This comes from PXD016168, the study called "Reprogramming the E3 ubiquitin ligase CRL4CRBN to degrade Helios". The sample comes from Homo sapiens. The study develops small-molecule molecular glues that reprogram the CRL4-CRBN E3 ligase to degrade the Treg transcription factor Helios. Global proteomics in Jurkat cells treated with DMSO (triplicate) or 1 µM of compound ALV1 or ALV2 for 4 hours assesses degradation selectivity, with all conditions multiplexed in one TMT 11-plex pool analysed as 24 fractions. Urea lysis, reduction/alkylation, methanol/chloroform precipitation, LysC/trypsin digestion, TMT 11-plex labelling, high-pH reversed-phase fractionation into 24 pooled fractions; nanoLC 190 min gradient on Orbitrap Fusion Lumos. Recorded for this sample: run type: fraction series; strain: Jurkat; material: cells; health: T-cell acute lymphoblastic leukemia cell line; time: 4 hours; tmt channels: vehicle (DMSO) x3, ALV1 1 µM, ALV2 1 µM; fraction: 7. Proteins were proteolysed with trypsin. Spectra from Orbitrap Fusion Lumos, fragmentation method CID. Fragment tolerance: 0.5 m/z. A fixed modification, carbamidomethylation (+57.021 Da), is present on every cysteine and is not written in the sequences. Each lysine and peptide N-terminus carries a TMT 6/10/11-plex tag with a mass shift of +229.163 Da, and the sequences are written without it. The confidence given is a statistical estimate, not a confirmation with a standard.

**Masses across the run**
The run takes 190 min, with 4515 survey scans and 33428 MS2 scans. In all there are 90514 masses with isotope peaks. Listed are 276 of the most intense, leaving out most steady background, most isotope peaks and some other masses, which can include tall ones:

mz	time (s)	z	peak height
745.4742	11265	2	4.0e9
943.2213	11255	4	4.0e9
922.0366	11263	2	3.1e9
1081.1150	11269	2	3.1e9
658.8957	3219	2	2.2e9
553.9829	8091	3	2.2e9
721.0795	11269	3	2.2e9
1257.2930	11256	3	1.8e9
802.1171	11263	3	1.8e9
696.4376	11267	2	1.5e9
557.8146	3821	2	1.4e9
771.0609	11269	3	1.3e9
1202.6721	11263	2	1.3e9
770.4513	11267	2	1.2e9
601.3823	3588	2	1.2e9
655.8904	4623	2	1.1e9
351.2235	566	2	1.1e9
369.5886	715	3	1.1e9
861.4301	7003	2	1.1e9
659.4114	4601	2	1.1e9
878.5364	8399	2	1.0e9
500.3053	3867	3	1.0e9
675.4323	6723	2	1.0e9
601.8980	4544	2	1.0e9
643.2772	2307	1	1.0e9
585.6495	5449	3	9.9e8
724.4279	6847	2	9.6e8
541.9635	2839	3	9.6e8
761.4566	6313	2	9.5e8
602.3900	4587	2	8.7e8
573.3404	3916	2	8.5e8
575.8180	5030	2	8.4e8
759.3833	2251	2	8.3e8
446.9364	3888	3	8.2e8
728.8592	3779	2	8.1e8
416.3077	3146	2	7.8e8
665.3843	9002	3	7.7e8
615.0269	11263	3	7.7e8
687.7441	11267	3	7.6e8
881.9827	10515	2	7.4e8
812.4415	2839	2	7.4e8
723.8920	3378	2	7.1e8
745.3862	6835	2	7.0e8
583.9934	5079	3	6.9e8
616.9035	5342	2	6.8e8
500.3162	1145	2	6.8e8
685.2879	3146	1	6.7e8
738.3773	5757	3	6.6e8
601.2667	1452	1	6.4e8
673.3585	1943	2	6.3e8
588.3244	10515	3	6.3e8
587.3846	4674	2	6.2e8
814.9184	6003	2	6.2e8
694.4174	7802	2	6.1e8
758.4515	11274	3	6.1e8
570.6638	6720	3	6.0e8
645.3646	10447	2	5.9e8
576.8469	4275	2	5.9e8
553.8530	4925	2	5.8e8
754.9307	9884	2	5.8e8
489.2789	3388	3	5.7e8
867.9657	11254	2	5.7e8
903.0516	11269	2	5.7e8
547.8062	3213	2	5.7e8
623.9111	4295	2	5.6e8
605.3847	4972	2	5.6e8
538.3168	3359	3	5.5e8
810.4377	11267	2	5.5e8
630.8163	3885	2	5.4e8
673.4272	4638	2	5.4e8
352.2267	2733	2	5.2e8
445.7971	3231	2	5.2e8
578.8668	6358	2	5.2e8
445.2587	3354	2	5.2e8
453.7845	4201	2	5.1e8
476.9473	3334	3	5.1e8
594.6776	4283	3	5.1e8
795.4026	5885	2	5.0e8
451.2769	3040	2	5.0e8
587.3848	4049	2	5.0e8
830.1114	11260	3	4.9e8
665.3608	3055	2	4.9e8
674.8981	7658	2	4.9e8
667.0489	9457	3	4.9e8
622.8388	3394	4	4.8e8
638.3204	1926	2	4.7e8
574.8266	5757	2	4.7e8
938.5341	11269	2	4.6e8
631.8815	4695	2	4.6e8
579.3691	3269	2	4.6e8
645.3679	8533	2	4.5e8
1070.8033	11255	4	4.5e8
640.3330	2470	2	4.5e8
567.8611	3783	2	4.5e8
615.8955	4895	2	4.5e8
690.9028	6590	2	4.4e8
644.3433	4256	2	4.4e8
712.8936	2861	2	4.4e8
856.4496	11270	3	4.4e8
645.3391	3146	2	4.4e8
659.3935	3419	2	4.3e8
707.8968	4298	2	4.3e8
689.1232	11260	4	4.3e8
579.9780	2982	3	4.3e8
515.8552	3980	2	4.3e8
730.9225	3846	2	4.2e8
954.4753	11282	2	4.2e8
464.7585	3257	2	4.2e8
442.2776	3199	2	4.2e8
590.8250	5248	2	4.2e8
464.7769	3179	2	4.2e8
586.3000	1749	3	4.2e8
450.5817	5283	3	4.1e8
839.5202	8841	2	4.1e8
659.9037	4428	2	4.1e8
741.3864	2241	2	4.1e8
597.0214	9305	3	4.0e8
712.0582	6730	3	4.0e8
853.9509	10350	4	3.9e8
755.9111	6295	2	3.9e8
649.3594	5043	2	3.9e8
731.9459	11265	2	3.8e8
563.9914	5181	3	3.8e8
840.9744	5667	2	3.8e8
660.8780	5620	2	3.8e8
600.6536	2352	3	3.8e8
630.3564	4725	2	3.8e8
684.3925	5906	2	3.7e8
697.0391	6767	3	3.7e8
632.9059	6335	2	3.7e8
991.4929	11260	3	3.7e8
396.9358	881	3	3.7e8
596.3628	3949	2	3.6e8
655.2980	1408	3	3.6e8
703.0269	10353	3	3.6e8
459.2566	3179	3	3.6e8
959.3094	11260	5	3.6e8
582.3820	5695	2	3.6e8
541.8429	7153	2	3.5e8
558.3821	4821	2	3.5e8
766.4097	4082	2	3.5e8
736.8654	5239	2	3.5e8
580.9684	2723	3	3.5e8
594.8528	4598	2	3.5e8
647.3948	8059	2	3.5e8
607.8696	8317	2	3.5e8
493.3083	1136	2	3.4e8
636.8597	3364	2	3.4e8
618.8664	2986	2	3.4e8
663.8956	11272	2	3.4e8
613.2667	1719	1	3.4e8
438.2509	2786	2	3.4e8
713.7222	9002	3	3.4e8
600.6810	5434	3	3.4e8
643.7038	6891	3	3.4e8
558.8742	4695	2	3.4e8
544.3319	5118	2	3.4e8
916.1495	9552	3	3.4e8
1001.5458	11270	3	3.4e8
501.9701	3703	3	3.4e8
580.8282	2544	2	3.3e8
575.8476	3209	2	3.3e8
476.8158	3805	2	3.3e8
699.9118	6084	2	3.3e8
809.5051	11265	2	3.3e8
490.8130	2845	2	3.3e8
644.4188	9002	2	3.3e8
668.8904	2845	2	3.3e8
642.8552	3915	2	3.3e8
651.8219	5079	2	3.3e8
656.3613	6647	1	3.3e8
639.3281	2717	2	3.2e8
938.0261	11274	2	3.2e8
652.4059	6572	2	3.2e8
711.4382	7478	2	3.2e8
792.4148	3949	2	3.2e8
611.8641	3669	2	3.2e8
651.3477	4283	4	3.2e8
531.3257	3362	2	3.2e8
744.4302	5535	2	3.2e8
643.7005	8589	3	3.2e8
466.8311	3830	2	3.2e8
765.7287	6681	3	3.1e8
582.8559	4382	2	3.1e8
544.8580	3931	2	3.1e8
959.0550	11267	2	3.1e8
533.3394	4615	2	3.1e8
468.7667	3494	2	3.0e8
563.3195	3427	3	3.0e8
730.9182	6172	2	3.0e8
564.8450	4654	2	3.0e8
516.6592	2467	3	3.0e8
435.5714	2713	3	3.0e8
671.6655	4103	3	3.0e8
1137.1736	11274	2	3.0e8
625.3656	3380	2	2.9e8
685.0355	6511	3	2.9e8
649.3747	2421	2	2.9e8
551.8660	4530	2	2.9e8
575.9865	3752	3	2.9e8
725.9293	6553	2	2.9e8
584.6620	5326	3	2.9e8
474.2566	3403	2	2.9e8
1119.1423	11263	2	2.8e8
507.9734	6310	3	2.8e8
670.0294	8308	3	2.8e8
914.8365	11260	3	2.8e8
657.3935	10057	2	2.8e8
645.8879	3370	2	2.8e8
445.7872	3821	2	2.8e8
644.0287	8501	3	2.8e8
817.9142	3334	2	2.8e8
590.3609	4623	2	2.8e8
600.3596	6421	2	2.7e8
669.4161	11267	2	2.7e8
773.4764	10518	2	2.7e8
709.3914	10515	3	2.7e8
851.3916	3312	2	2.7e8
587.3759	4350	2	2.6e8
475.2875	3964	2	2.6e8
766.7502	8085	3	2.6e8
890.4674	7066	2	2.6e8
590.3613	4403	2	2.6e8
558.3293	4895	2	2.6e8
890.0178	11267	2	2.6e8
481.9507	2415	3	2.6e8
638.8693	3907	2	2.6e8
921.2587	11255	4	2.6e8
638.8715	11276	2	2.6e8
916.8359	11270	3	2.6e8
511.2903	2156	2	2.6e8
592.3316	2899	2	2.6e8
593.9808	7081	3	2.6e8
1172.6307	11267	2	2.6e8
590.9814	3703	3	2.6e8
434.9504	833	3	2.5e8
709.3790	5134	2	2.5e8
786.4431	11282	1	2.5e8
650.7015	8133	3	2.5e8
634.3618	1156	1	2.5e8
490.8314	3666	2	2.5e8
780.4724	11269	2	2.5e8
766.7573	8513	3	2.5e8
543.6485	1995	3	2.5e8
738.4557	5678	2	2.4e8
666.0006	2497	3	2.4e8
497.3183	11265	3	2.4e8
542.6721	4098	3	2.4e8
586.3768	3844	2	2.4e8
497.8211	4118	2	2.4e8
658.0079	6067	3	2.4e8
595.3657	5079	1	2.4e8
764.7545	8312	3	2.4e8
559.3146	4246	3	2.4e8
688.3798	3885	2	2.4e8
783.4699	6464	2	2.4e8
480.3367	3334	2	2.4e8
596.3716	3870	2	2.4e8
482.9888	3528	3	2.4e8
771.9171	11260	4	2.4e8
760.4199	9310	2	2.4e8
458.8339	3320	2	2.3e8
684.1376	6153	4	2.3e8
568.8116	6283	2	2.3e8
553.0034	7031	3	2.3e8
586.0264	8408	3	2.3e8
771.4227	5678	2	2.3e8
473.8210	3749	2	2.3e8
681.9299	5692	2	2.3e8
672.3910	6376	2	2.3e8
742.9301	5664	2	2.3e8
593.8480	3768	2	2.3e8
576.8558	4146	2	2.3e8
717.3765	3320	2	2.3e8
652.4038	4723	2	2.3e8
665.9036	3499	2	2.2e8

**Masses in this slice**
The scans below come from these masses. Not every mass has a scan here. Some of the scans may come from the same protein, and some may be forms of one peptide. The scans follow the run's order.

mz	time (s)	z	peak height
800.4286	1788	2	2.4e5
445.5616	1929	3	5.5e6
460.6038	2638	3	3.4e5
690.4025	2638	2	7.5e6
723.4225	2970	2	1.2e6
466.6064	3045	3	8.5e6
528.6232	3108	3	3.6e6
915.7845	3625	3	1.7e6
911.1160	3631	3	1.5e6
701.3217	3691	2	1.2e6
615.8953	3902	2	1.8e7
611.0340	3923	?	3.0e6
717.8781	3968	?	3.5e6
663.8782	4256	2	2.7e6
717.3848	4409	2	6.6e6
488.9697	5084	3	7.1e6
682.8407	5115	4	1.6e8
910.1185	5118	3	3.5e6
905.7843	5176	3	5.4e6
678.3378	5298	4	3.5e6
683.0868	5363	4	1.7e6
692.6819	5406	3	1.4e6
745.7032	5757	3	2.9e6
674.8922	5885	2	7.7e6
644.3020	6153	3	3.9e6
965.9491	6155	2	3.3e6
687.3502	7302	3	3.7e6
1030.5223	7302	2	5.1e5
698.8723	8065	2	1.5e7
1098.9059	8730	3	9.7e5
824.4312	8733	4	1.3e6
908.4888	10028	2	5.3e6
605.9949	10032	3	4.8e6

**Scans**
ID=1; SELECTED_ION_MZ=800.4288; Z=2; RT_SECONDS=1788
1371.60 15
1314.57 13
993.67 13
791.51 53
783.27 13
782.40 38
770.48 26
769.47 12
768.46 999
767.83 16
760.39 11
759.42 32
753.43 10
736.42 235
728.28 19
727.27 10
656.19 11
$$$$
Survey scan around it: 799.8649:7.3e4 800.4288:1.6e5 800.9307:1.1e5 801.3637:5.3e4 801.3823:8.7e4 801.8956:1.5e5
Assignments: none made
Candidate sequences:
  TM(+15.99)ELAAQSM(+15.99)K, tentative

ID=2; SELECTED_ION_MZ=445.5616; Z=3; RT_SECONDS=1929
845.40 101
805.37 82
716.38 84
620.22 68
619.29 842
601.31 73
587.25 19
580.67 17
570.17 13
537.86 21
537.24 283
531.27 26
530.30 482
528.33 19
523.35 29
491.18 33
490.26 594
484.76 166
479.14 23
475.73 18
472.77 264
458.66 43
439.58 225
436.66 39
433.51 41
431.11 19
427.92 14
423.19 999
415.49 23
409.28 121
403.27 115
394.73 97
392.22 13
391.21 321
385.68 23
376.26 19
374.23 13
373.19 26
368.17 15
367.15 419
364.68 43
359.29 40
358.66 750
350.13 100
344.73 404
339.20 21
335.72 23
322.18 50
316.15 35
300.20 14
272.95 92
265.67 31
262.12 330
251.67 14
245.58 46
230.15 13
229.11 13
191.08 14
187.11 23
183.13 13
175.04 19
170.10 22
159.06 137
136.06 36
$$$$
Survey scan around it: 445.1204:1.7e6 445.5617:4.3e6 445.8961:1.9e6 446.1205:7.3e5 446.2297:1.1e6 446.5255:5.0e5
Assignments:
262.12  y2
391.21  y3
490.26  y4
245.58  y4++
619.29  y5
805.37  y6
403.27  y6++
484.76  y7++
367.15  b1
530.30  b2
265.67  b2++
716.38  b3
358.66  b3++
845.40  b4
423.19  b4++
472.77  b5++
537.24  b6++
373.19  y3-H2O
601.31  y5-H2O
339.20  a1
439.58  p-H2O+++
136.06  imm. Y
159.06  imm. W
368.17  b1 isotope
392.22  y3 isotope
491.18  y4 isotope
531.27  b2 isotope
620.22  y5 isotope
Candidate sequences:
  HYWEVESR, confident

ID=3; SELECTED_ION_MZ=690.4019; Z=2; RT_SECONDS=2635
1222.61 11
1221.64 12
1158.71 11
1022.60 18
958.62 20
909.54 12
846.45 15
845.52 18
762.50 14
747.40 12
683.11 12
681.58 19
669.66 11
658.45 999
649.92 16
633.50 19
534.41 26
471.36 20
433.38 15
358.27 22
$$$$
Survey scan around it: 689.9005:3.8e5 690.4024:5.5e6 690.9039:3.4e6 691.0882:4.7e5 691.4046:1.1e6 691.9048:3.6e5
Assignments:
433.38  y2
534.41  y3
471.36  b2
747.40  b4
Candidate sequences:
  QLM(+15.99)EVTGK, fairly confident

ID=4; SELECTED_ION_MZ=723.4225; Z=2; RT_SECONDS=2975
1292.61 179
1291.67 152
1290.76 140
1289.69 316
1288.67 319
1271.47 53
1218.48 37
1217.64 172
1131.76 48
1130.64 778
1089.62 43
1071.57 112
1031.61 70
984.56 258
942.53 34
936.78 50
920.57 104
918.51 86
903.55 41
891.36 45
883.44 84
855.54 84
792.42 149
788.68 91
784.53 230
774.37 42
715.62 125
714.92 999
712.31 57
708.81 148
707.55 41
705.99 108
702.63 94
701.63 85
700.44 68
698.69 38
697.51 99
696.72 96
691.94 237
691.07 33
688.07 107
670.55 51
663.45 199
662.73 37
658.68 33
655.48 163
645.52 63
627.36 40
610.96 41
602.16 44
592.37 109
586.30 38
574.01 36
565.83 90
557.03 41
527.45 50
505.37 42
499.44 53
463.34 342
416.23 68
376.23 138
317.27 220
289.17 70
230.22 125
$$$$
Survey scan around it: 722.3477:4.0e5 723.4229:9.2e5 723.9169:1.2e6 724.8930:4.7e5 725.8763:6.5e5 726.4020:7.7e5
Assignments:
376.23  y1
505.37  y2
416.23  b2
586.30  b4
700.44  b5
Candidate sequences:
  GEIGNQLEK, leaning
  SPEEIREK, doubtful
Another sequence also explains some of the peaks.

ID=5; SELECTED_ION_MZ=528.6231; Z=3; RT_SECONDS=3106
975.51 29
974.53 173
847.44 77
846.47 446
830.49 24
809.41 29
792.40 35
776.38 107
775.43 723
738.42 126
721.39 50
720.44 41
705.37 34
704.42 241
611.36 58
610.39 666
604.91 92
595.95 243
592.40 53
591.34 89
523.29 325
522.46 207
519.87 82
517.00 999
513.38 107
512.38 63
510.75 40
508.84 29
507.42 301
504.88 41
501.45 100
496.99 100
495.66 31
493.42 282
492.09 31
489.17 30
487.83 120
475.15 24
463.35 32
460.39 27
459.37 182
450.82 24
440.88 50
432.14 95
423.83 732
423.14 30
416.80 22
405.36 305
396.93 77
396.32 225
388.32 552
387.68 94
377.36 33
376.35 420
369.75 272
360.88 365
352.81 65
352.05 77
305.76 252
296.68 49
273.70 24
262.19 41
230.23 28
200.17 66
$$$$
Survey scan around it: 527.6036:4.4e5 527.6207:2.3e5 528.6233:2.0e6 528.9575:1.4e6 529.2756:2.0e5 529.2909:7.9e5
Assignments:
376.35  y1
523.29  y2
262.19  y2++
610.39  y3
305.76  y3++
738.42  y4
369.75  y4++
809.41  y5
405.36  y5++
440.88  y6++
591.34  b3
704.42  b4
775.43  b5
388.32  b5++
846.47  b6
423.83  b6++
974.53  b7
487.83  b7++
604.91  b9++
720.44  y4-H2O
721.39  y4-NH3
792.40  y5-NH3
396.32  y5-H2O++
522.46  b8-H2O++
595.95  b9-H2O++
377.36  y1 isotope
611.36  y3 isotope
705.37  b4 isotope
776.38  b5 isotope
847.44  b6 isotope
Candidate sequences:
  TMELAAQSM(+15.99)K, confident

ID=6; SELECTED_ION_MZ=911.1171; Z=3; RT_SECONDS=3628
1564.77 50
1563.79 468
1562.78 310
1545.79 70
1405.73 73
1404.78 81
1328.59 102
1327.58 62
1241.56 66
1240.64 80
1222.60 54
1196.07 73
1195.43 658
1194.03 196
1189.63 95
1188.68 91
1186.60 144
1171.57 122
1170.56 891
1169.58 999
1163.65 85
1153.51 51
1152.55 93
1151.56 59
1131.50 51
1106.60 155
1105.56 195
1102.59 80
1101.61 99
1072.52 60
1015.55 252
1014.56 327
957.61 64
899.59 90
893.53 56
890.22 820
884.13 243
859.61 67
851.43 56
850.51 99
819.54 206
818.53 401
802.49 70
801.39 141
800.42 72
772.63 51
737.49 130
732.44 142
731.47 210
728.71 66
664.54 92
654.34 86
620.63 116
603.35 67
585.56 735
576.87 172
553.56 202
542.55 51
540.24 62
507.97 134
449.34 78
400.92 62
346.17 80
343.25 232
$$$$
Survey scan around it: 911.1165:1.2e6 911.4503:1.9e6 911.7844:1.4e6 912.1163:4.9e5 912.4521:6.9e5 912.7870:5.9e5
Assignments:
346.17  y4
540.24  y6
654.34  y7
801.39  y8
1015.55  y10
1072.52  y11
1169.58  y12
585.56  y12++
1240.64  y13
620.63  y13++
1327.58  y14
664.54  y14++
728.71  y15++
772.63  y16++
1195.43  y24++
343.25  b1
603.35  b3
731.47  b4
818.53  b5
1014.56  b7
1101.61  b8
1188.68  b9
1404.78  b11
1562.78  b13
1194.03  b21++
1151.56  y12-H2O
1152.55  y12-NH3
800.42  b5-H2O
737.49  b12-H2O++
1545.79  b13-NH3
802.49  y8 isotope
819.54  b5 isotope
1102.59  b8 isotope
1153.51  y12-NH3 isotope
1170.56  y12 isotope
1241.56  y13 isotope
1405.73  b11 isotope
Candidate sequences:
  IPYQSPVSSSESAPGTIM(+15.99)NGHGGGR, confident

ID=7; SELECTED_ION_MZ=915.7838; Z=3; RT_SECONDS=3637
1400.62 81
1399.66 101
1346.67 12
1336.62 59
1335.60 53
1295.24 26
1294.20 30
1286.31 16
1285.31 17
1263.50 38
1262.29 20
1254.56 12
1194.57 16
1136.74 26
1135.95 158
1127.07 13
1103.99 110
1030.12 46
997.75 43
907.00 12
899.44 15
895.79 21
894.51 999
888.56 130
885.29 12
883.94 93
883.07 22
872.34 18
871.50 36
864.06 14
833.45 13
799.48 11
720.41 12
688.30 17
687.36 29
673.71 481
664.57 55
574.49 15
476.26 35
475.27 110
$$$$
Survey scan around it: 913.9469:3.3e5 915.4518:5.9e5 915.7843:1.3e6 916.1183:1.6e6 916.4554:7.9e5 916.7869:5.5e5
Assignments:
475.27  y3
687.36  y5
673.71  y9++
1399.66  b10
1135.95  b16++
664.57  y9-H2O++
476.26  y3 isotope
688.30  y5 isotope
1400.62  b10 isotope
Candidate sequences:
  QAQYLGM(+15.99)SCDGPFKPDHYR via the M+1 peak, leaning

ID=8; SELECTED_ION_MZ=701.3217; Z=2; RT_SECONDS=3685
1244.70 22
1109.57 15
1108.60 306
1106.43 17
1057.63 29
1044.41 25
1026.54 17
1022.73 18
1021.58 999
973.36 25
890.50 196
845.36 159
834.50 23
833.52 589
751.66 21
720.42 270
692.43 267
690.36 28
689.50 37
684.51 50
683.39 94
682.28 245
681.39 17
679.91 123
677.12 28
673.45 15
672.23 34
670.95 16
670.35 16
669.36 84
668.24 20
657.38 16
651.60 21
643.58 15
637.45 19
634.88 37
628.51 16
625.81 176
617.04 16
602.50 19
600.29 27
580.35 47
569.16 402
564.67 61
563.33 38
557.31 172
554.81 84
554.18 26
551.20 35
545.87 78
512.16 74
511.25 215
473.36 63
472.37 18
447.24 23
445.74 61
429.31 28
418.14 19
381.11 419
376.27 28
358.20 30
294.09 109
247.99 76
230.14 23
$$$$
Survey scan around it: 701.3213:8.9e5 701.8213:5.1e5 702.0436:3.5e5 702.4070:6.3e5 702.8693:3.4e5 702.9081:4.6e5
Assignments:
294.09  y2
381.11  y3
512.16  y4
569.16  y5
682.28  y6
845.36  y7
973.36  y8
1044.41  y9
358.20  b1
429.31  b2
557.31  b3
720.42  b4
833.52  b5
890.50  b6
1021.58  b7
1108.60  b8
551.20  y5-H2O
683.39  y6 isotope
834.50  b5 isotope
1022.73  b7 isotope
1109.57  b8 isotope
Candidate sequences:
  QAQYLGMSCD, confident

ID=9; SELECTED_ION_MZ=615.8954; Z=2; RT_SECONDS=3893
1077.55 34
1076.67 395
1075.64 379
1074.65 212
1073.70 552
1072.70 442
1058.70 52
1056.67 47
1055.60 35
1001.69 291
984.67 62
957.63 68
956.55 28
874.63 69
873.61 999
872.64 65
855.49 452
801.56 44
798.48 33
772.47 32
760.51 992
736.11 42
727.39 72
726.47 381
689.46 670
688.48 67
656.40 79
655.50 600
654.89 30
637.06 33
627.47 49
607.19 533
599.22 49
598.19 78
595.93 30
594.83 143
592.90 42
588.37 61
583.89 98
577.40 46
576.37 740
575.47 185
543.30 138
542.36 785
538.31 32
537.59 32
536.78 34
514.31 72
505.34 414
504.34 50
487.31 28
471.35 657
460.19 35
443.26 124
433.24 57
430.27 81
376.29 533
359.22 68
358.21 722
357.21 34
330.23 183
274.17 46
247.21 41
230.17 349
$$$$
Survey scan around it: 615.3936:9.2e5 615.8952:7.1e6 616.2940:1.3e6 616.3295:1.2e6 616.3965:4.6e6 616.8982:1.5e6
Assignments:
376.29  y1
505.34  y2
576.37  y3
689.46  y4
760.51  y5
873.61  y6
358.21  b1
471.35  b2
542.36  b3
655.50  b4
726.47  b5
855.49  b6
487.31  y2-H2O
330.23  a1
443.26  a2
514.31  a3
627.47  a4
607.19  p-H2O++
543.30  b3 isotope
577.40  y3 isotope
656.40  b4 isotope
727.39  b5 isotope
874.63  y6 isotope
Candidate sequences:
  QLALAEK, confident

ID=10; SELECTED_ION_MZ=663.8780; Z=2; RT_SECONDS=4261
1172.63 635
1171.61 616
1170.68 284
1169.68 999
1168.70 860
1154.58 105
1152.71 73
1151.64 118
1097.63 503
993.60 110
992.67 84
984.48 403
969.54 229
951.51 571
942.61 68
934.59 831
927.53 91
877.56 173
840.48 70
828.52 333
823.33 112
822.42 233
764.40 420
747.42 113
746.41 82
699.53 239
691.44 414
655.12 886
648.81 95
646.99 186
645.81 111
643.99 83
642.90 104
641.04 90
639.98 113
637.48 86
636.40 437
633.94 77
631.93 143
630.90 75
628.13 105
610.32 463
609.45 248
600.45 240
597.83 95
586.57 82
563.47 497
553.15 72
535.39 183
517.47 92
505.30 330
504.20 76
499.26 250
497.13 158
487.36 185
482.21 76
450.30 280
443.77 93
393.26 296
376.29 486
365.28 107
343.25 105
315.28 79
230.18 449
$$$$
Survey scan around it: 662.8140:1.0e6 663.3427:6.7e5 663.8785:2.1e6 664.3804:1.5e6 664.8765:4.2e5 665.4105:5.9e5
Assignments:
376.29  y1
505.30  y2
636.40  y3
764.40  y4
877.56  y5
934.59  y6
393.26  b1
450.30  b2
563.47  b3
691.44  b4
822.42  b5
951.51  b6
487.36  y2-H2O
746.41  y4-H2O
747.42  y4-NH3
365.28  a1
535.39  a3
655.12  p-H2O++
637.48  y3 isotope
823.33  b5 isotope
Candidate sequences:
  YGLQMEK, confident

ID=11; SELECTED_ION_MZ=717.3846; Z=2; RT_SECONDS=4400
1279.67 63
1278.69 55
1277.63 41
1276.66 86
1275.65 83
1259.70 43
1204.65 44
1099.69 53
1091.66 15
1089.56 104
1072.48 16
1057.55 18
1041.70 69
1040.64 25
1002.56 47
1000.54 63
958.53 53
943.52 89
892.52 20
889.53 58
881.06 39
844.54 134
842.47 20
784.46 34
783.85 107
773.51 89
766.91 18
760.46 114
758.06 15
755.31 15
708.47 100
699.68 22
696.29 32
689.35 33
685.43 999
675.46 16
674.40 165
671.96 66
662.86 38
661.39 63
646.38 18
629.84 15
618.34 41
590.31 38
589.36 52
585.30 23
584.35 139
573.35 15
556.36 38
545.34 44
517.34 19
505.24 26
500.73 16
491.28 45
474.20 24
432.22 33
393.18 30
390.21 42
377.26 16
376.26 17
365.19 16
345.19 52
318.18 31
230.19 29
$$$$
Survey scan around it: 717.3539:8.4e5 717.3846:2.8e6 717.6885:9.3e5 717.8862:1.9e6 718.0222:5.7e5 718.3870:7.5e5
Assignments:
491.28  y4
661.39  y6
760.46  y7
889.53  y8
1002.56  y9
1089.56  y10
345.19  b1
432.22  b2
545.34  b3
674.40  b4
773.51  b5
844.54  b6
943.52  b7
1000.54  b8
1099.69  b9
1259.70  b10
318.18  y2-NH3
474.20  y4-NH3
517.34  a3
708.47  p-H2O++
675.46  b4 isotope
Candidate sequences:
  DSLEVAVGVCR, confident

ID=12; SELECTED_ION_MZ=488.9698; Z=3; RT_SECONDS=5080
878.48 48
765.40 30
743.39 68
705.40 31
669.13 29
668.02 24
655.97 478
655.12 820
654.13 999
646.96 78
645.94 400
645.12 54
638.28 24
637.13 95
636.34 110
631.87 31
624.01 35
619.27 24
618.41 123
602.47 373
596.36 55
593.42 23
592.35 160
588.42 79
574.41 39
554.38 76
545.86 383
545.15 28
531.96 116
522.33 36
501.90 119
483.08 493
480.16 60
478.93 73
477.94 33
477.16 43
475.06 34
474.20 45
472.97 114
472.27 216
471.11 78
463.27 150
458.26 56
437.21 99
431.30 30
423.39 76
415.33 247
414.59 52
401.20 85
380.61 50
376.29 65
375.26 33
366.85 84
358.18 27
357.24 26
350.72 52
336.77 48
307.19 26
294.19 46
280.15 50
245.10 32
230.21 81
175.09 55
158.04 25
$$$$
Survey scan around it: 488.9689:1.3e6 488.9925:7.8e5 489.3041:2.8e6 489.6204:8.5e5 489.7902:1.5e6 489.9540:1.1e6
Assignments:
175.09  y1
375.26  y3
522.33  y4
636.34  y5
765.40  y6
878.48  y7
415.33  b3++
472.27  b4++
545.86  b5++
602.47  b6++
645.94  b7++
357.24  y3-H2O
618.41  y5-H2O
463.27  b4-H2O++
483.08  p-H2O+++
619.27  y5-H2O isotope
Candidate sequences:
  KLENFLSR, confident

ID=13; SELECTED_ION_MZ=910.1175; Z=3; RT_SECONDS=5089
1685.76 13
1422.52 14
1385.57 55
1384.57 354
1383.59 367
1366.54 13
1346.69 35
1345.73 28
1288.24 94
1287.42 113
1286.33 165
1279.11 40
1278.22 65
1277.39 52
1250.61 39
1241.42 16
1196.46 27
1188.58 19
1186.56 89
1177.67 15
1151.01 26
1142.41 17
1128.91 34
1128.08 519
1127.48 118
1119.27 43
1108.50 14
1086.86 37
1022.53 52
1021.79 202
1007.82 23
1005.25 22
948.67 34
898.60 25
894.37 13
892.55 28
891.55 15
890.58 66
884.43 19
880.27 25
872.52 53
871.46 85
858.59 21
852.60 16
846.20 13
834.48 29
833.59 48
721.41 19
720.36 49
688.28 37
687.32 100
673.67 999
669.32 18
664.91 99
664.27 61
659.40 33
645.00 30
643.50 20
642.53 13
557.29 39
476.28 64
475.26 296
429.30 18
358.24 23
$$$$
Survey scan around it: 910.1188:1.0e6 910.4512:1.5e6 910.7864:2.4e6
Relative to scan 8, this peptide measures about 1326.70 Da heavier. Recurring here: scan 8's b1, b2, b3, b4, b5 and b6.
Assignments:
475.26  y3
687.32  y5
645.00  y8++
1345.73  y9
673.67  y9++
948.67  y14++
1005.25  y15++
1086.86  y16++
1186.56  y18++
358.24  b1
429.30  b2
557.29  b3
720.36  b4
833.59  b5
890.58  b6
1383.59  b10
1021.79  b14++
1127.48  b16++
1250.61  b9-H2O
476.28  y3 isotope
688.28  y5 isotope
721.41  b4 isotope
834.48  b5 isotope
891.55  b6 isotope
1384.57  b10 isotope
Candidate sequences:
  QAQYLGMSCDGPFKPDHYR, confident

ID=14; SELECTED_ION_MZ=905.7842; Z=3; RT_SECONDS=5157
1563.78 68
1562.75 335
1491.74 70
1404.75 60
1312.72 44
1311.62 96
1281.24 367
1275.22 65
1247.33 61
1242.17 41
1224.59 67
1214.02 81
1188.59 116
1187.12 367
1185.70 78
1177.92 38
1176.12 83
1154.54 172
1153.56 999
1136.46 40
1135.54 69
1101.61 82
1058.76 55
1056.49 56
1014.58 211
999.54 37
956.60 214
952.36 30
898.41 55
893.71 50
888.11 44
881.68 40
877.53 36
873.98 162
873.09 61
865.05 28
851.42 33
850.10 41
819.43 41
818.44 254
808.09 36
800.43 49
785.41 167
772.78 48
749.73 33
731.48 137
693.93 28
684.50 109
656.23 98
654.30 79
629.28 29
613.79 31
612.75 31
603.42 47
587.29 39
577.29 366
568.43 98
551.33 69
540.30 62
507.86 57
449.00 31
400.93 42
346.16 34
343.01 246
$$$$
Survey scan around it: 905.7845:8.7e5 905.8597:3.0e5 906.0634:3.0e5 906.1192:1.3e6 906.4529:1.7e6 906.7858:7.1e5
Relative to scan 6, this peptide measures about 16.00 Da lighter. The peaks in common include that scan's b7, b8, b9, b11, b13, y4, y6 and y7. Shifted by that mass, divided by the ion's charge: scan 6's b21++ to 1185.70, y8 to 785.41, y10 to 999.54, y11 to 1056.49, y12 to 1153.56.
Assignments:
346.16  y4
540.30  y6
654.30  y7
785.41  y8
898.41  y9
999.54  y10
1056.49  y11
1153.56  y12
577.29  y12++
1224.59  y13
612.75  y13++
1311.62  y14
656.23  y14++
808.09  y17++
851.42  y18++
1187.12  y24++
603.42  b3
731.48  b4
818.44  b5
1014.58  b7
1101.61  b8
1188.59  b9
1404.75  b11
1491.74  b12
1562.75  b13
1185.70  b21++
1214.02  b22++
1135.54  y12-H2O
568.43  y12-H2O++
800.43  b5-H2O
850.10  b15-H2O++
819.43  b5 isotope
1136.46  y12-H2O isotope
1154.54  y12 isotope
1312.72  y14 isotope
1563.78  b13 isotope
Candidate sequences:
  IPYQSPVSSSESAPGTIMNGHGGGR, confident

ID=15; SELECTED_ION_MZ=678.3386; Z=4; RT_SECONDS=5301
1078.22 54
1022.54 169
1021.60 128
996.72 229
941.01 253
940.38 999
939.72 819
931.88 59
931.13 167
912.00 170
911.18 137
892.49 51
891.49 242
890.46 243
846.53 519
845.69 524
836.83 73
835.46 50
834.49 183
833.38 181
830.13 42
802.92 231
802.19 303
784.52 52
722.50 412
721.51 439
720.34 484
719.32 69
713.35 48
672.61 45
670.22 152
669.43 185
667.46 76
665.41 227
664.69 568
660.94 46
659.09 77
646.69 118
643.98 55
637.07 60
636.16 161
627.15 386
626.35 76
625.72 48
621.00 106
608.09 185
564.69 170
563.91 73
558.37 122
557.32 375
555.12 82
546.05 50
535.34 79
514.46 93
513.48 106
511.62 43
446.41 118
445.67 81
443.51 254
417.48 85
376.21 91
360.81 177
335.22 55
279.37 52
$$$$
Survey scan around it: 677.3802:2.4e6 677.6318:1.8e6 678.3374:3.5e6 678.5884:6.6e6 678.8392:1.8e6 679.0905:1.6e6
Relative to scan 13, the neutral mass is about 18.01 Da lighter. The peaks in common include that scan's b3, b4, b5 and b6. Shifted by that mass, divided by the ion's charge: scan 13's y5 to 669.43, y14++ to 939.72.
Assignments:
669.43  y5
335.22  y5++
443.51  y9+++
802.19  y11++
845.69  y12++
911.18  y13++
939.72  y14++
557.32  b3
720.34  b4
360.81  b4++
833.38  b5
890.46  b6
625.72  b9-H2O++
664.69  y9++ or y15+++
1021.60  b7 or b14++
558.37  b3 isotope
Candidate sequences:
  QAQYLGMSCDGPFKPD(-18.01)HYR, leaning

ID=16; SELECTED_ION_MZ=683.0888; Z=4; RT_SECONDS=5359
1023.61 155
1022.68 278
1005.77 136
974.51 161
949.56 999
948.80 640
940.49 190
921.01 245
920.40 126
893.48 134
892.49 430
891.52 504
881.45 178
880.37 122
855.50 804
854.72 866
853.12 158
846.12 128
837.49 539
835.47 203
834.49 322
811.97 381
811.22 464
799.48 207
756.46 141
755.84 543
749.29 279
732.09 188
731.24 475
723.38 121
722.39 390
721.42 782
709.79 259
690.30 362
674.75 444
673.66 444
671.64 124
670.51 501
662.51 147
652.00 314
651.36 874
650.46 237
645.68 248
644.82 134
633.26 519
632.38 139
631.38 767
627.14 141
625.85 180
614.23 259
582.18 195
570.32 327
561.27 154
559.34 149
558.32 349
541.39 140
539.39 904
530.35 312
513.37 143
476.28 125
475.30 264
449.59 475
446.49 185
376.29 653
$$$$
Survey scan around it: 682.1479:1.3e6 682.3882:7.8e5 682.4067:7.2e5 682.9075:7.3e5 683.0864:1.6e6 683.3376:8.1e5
Relative to scan 13, the neutral mass is about 1.00 Da heavier. The peaks in common include that scan's y3, y9++ and y14++.
Assignments:
475.30  y3
673.66  y9++
449.59  y9+++
731.24  y10++
811.22  y11++
854.72  y12++
570.32  y12+++
920.40  y13++
948.80  y14++
558.32  b3
834.49  b5
891.52  b6
530.35  a3
541.39  b3-NH3 or y11+++
721.42  b4 or b11++
559.34  b3 isotope
835.47  b5 isotope
Candidate sequences:
  Q(+0.98)AQYLGMSCDGPFKPDHYR, tentative
  QAQ(+0.98)YLGMSCDGPFKPDHYR, tentative
The fragments leave the site open.

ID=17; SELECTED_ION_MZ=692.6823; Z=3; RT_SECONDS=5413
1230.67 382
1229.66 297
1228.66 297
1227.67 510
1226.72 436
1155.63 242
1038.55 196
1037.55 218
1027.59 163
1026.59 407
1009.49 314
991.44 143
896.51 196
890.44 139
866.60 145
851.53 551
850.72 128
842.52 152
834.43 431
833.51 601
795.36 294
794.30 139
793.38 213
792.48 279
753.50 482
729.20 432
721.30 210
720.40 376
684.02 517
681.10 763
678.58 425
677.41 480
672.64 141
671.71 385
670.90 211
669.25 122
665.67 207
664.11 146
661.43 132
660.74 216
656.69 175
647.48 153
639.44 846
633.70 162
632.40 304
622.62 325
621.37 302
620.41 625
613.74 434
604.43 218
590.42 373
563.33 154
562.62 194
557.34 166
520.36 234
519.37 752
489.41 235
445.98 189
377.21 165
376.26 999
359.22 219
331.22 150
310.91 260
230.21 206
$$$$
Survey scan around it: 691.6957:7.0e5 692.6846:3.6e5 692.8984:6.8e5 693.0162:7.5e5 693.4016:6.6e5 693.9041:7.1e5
Against scan 13, the neutral mass is about 652.31 Da lighter. Shared peaks include scan 13's b3, b4, b5 and b6. Shifted by that mass, divided by the ion's charge: that scan's y14++ to 622.62 (y9++ here).
Assignments:
376.26  y1
620.41  y3
310.91  y3++
677.41  y4
792.48  y5
622.62  y9++
557.34  b3
720.40  b4
833.51  b5
890.44  b6
1037.55  b7
519.37  b7++
729.20  b11++
359.22  y1-NH3
377.21  y1 isotope
621.37  y3 isotope
721.30  b4 isotope
Candidate sequences:
  QAQYLGM(+15.99)SCDGPFK, confident

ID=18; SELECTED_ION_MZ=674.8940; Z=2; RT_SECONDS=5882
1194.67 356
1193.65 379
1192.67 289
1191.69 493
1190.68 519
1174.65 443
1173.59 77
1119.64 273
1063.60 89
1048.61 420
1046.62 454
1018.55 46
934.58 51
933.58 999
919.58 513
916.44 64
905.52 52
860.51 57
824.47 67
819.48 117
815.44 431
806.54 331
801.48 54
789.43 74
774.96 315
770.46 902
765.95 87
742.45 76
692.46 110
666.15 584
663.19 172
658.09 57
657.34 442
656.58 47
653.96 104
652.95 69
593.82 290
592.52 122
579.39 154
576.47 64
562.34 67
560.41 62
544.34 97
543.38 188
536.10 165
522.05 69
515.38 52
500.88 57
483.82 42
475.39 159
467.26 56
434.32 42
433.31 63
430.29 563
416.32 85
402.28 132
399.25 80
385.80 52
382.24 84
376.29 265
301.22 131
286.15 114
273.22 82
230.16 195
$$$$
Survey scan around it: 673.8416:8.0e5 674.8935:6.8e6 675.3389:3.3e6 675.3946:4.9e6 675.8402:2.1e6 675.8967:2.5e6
Assignments:
416.32  y3
579.39  y4
692.46  y5
806.54  y6
919.58  y7
1048.61  y8
301.22  b1
430.29  b2
543.38  b3
657.34  b4
770.46  b5
933.58  b6
1046.62  b7
1174.65  b8
286.15  y2-NH3
399.25  y3-NH3
562.34  y4-NH3
789.43  y6-NH3
916.44  b6-NH3
273.22  a1
402.28  a2
515.38  a3
742.45  a5
905.52  a6
1018.55  a7
666.15  p-H2O++
934.58  b6 isotope
Candidate sequences:
  AEINLYLQR, confident

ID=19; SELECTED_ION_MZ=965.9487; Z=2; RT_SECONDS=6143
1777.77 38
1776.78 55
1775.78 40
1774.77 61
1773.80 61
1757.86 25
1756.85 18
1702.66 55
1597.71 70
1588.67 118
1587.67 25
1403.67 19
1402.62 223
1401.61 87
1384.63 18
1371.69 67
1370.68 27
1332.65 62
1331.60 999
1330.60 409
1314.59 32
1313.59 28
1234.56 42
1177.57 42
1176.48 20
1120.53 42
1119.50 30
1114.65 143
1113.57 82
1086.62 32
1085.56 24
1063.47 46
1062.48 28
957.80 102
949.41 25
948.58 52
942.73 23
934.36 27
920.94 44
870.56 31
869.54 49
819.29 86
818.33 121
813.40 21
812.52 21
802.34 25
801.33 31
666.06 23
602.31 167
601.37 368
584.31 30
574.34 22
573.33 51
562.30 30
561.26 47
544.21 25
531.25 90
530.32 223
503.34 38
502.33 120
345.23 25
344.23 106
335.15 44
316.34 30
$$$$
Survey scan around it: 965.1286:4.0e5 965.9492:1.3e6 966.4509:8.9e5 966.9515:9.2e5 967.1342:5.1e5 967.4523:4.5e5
Assignments:
335.15  y2
561.26  y4
818.33  y6
1062.48  y8
1119.50  y9
1176.48  y10
1330.60  y12
1401.61  y13
1587.67  y14
344.23  b1
530.32  b2
601.37  b3
812.52  b6
869.54  b7
1113.57  b9
1370.68  b11
1756.85  b14
544.21  y4-NH3
801.33  y6-NH3
1313.59  y12-NH3
1384.63  y13-NH3
584.31  b3-NH3
948.58  b8-H2O
316.34  a1
502.33  a2
573.33  a3
1085.56  a9
957.80  p-NH3++
531.25  b2 isotope
602.31  b3 isotope
870.56  b7 isotope
Candidate sequences:
  NWAPGGGPFPCPECR, confident

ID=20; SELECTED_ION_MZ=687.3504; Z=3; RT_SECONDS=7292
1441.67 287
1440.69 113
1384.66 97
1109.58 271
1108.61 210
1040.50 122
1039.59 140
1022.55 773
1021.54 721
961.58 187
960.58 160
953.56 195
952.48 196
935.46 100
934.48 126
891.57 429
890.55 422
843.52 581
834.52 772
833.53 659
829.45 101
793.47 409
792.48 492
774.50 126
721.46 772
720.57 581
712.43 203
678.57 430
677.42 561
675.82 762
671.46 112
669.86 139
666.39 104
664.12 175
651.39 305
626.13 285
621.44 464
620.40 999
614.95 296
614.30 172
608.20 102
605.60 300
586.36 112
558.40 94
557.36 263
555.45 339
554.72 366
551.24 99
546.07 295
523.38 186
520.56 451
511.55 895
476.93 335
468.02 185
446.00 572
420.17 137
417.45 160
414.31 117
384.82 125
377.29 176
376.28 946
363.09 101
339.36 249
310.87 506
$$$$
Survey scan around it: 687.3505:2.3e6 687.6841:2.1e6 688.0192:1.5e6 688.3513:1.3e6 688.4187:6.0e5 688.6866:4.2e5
Compared with scan 17, this peptide measures about 16.00 Da lighter. Recurring here: scan 17's b3, b5, b6, y1, y3, y3++, y4 and y5. Shifted by that mass, divided by the ion's charge: scan 17's b7 to 1021.54, b7++ to 511.55, y9++ to 614.30.
Assignments:
376.28  y1
523.38  y2
620.40  y3
310.87  y3++
677.42  y4
339.36  y4++
792.48  y5
952.48  y6
476.93  y6++
1039.59  y7
520.56  y7++
614.30  y9++
557.36  b3
833.53  b5
417.45  b5++
890.55  b6
1021.54  b7
511.55  b7++
1108.61  b8
554.72  b8++
1440.69  b11
774.50  y5-H2O
934.48  y6-H2O
377.29  y1 isotope
558.40  b3 isotope
621.44  y3 isotope
Candidate sequences:
  QAQYLGMSCDGPFK, confident

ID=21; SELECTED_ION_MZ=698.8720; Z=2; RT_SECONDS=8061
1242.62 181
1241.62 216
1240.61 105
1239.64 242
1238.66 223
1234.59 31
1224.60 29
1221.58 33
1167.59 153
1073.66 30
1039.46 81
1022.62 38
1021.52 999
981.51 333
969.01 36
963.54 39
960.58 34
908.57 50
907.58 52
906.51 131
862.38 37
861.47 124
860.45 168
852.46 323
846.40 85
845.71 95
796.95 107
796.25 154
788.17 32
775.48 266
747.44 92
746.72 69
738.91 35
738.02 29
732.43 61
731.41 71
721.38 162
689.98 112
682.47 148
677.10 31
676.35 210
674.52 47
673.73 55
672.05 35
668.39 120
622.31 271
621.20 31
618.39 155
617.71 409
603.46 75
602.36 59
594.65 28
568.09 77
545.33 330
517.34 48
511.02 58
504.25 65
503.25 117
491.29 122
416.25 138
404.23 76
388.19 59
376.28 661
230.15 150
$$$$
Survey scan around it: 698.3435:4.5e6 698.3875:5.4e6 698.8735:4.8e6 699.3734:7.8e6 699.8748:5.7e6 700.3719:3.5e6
Assignments:
376.28  y1
491.29  y2
622.31  y3
721.38  y4
852.46  y5
981.51  y6
416.25  b1
545.33  b2
676.35  b3
775.48  b4
906.51  b5
1021.52  b6
963.54  y6-H2O
388.19  a1
517.34  a2
747.44  a4
689.98  p-H2O++
907.58  b5 isotope
1022.62  b6 isotope
Candidate sequences:
  WEMVMDK, confident

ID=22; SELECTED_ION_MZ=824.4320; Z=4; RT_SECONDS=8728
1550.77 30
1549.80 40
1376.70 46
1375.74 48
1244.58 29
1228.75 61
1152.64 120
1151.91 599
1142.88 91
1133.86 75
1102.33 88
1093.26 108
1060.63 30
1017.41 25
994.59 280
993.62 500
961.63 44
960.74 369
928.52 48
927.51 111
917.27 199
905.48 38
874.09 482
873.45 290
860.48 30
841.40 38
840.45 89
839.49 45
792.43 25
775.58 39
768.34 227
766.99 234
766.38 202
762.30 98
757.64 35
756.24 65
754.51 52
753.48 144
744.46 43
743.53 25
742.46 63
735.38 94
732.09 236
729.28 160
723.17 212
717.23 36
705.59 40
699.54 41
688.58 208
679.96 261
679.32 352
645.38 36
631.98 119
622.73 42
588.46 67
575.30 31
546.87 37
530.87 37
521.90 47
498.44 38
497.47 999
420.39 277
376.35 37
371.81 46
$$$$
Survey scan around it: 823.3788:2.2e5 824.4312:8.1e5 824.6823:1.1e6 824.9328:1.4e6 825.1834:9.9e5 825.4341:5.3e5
Assignments:
376.35  y1
645.38  y4
742.46  y5
371.81  y5++
839.49  y6
420.39  y6++
993.62  y8
497.47  y8++
546.87  y9++
873.45  y16++
917.27  y17++
960.74  y18++
575.30  b3
860.48  b6
631.98  b10++
1375.74  b11
688.58  b11++
732.09  b12++
1549.80  b13
1102.33  b20++
1151.91  b21++
1228.75  b23++
1244.58  b10-H2O
1093.26  b20-H2O++
1142.88  b21-H2O++
743.53  y5 isotope
994.59  y8 isotope
1376.70  b11 isotope
1550.77  b13 isotope
Candidate sequences:
  EDTPTSSLDSLSSPSPVTTAVPGPPGPDK, confident

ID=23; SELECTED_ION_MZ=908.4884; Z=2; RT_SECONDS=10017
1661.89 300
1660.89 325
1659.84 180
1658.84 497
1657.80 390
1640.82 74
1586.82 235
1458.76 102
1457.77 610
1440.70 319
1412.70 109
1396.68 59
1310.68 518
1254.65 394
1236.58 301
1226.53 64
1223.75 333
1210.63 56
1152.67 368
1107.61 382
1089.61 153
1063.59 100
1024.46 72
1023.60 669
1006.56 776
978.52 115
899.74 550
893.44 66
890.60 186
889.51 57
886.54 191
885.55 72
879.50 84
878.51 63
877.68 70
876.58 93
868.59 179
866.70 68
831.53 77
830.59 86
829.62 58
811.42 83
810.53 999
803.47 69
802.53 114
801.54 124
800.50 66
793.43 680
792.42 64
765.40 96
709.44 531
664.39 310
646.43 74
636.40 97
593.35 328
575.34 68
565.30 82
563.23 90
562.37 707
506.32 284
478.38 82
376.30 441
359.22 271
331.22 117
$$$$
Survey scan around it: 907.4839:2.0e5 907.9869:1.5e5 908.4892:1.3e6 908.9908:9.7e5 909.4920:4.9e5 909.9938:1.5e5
Assignments:
376.30  y1
562.37  y2
709.44  y3
810.53  y4
1023.60  y6
1152.67  y7
1223.75  y8
1310.68  y9
1457.77  y10
359.22  b1
506.32  b2
593.35  b3
664.39  b4
793.43  b5
1006.56  b7
1107.61  b8
1254.65  b9
1440.70  b10
792.42  y4-H2O
575.34  b3-H2O
646.43  b4-H2O
889.51  b6-H2O
1089.61  b8-H2O
1236.58  b9-H2O
331.22  a1
478.38  a2
565.30  a3
636.40  a4
765.40  a5
879.50  a6
978.52  a7
1412.70  a10
899.74  p-H2O++
563.23  y2 isotope
811.42  y4 isotope
1024.46  y6 isotope
1458.76  y10 isotope
Candidate sequences:
  EFSAENVTFWK, confident

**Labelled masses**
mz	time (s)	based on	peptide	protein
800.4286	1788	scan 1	TM(+15.99)ELAAQSM(+15.99)K (uncertain)	CHMP4A, if the peptide is right
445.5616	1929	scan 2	HYWEVESR	TRIM4
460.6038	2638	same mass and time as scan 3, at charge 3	QLM(+15.99)EVTGK	UBAP2
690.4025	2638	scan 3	QLM(+15.99)EVTGK	UBAP2
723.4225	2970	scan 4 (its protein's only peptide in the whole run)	GEIGNQLEK (uncertain)	ZNF611, if the peptide is right (rests on one peptide)
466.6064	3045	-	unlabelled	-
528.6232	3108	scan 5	TMELAAQSM(+15.99)K	CHMP4A
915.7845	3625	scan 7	QAQYLGM(+15.99)SCDGPFKPDHYR via the M+1 peak (uncertain)	AHCY, if the peptide is right
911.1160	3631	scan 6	IPYQSPVSSSESAPGTIM(+15.99)NGHGGGR	UBAP2
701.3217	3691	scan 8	QAQYLGMSCD	AHCY
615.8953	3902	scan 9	QLALAEK	RRP36
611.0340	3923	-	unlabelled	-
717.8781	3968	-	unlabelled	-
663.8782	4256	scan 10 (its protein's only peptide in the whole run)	YGLQMEK	HOMEZ (rests on one peptide)
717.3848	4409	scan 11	DSLEVAVGVCR	TRIM4
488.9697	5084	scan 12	KLENFLSR	RRP36
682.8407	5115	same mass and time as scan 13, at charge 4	QAQYLGMSCDGPFKPDHYR	AHCY
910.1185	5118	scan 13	QAQYLGMSCDGPFKPDHYR	AHCY
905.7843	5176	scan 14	IPYQSPVSSSESAPGTIMNGHGGGR	UBAP2
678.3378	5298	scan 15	QAQYLGMSCDGPFKPD(-18.01)HYR (uncertain)	AHCY, if the peptide is right
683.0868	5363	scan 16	Q(+0.98)AQYLGMSCDGPFKPDHYR (site uncertain)	AHCY
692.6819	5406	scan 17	QAQYLGM(+15.99)SCDGPFK	AHCY
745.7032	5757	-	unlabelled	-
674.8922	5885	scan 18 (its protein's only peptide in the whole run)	AEINLYLQR	FKBP7 (rests on one peptide)
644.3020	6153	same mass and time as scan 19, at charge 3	NWAPGGGPFPCPECR	TRIM4
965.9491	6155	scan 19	NWAPGGGPFPCPECR	TRIM4
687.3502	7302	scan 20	QAQYLGMSCDGPFK	AHCY
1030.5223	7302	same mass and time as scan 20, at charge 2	QAQYLGMSCDGPFK	AHCY
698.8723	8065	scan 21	WEMVMDK	STARD7
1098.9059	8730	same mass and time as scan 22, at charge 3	EDTPTSSLDSLSSPSPVTTAVPGPPGPDK	ARHGAP10
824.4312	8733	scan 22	EDTPTSSLDSLSSPSPVTTAVPGPPGPDK	ARHGAP10
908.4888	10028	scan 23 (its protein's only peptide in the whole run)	EFSAENVTFWK	RGS14 (rests on one peptide)
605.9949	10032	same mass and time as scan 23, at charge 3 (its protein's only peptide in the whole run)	EFSAENVTFWK	RGS14 (rests on one peptide)

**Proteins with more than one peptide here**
- Scans 2, 11 and 19: 3 peptides of E3 ubiquitin-protein ligase TRIM4 (TRIM4, Q9C037). These scans cover residues 39-53 and 380-398 of its 500 residues.
- Scans 3, 6 and 14: 2 peptides of Ubiquitin-associated protein 2 (UBAP2, Q5T6F2). These scans cover residues 59-66 and 626-650 of its 1119 residues.
- Scans 8, 13, 16, 17 and 20: 3 peptides of Adenosylhomocysteinase (AHCY, P23526). These scans cover residues 413-431 of its 432 residues. Scans 7 and 15 may belong here too.
- Scans 9 and 12: 2 peptides of Ribosomal RNA processing protein 36 homolog (RRP36, Q96EU6). These scans cover residues 219-225 and 234-241 of its 259 residues.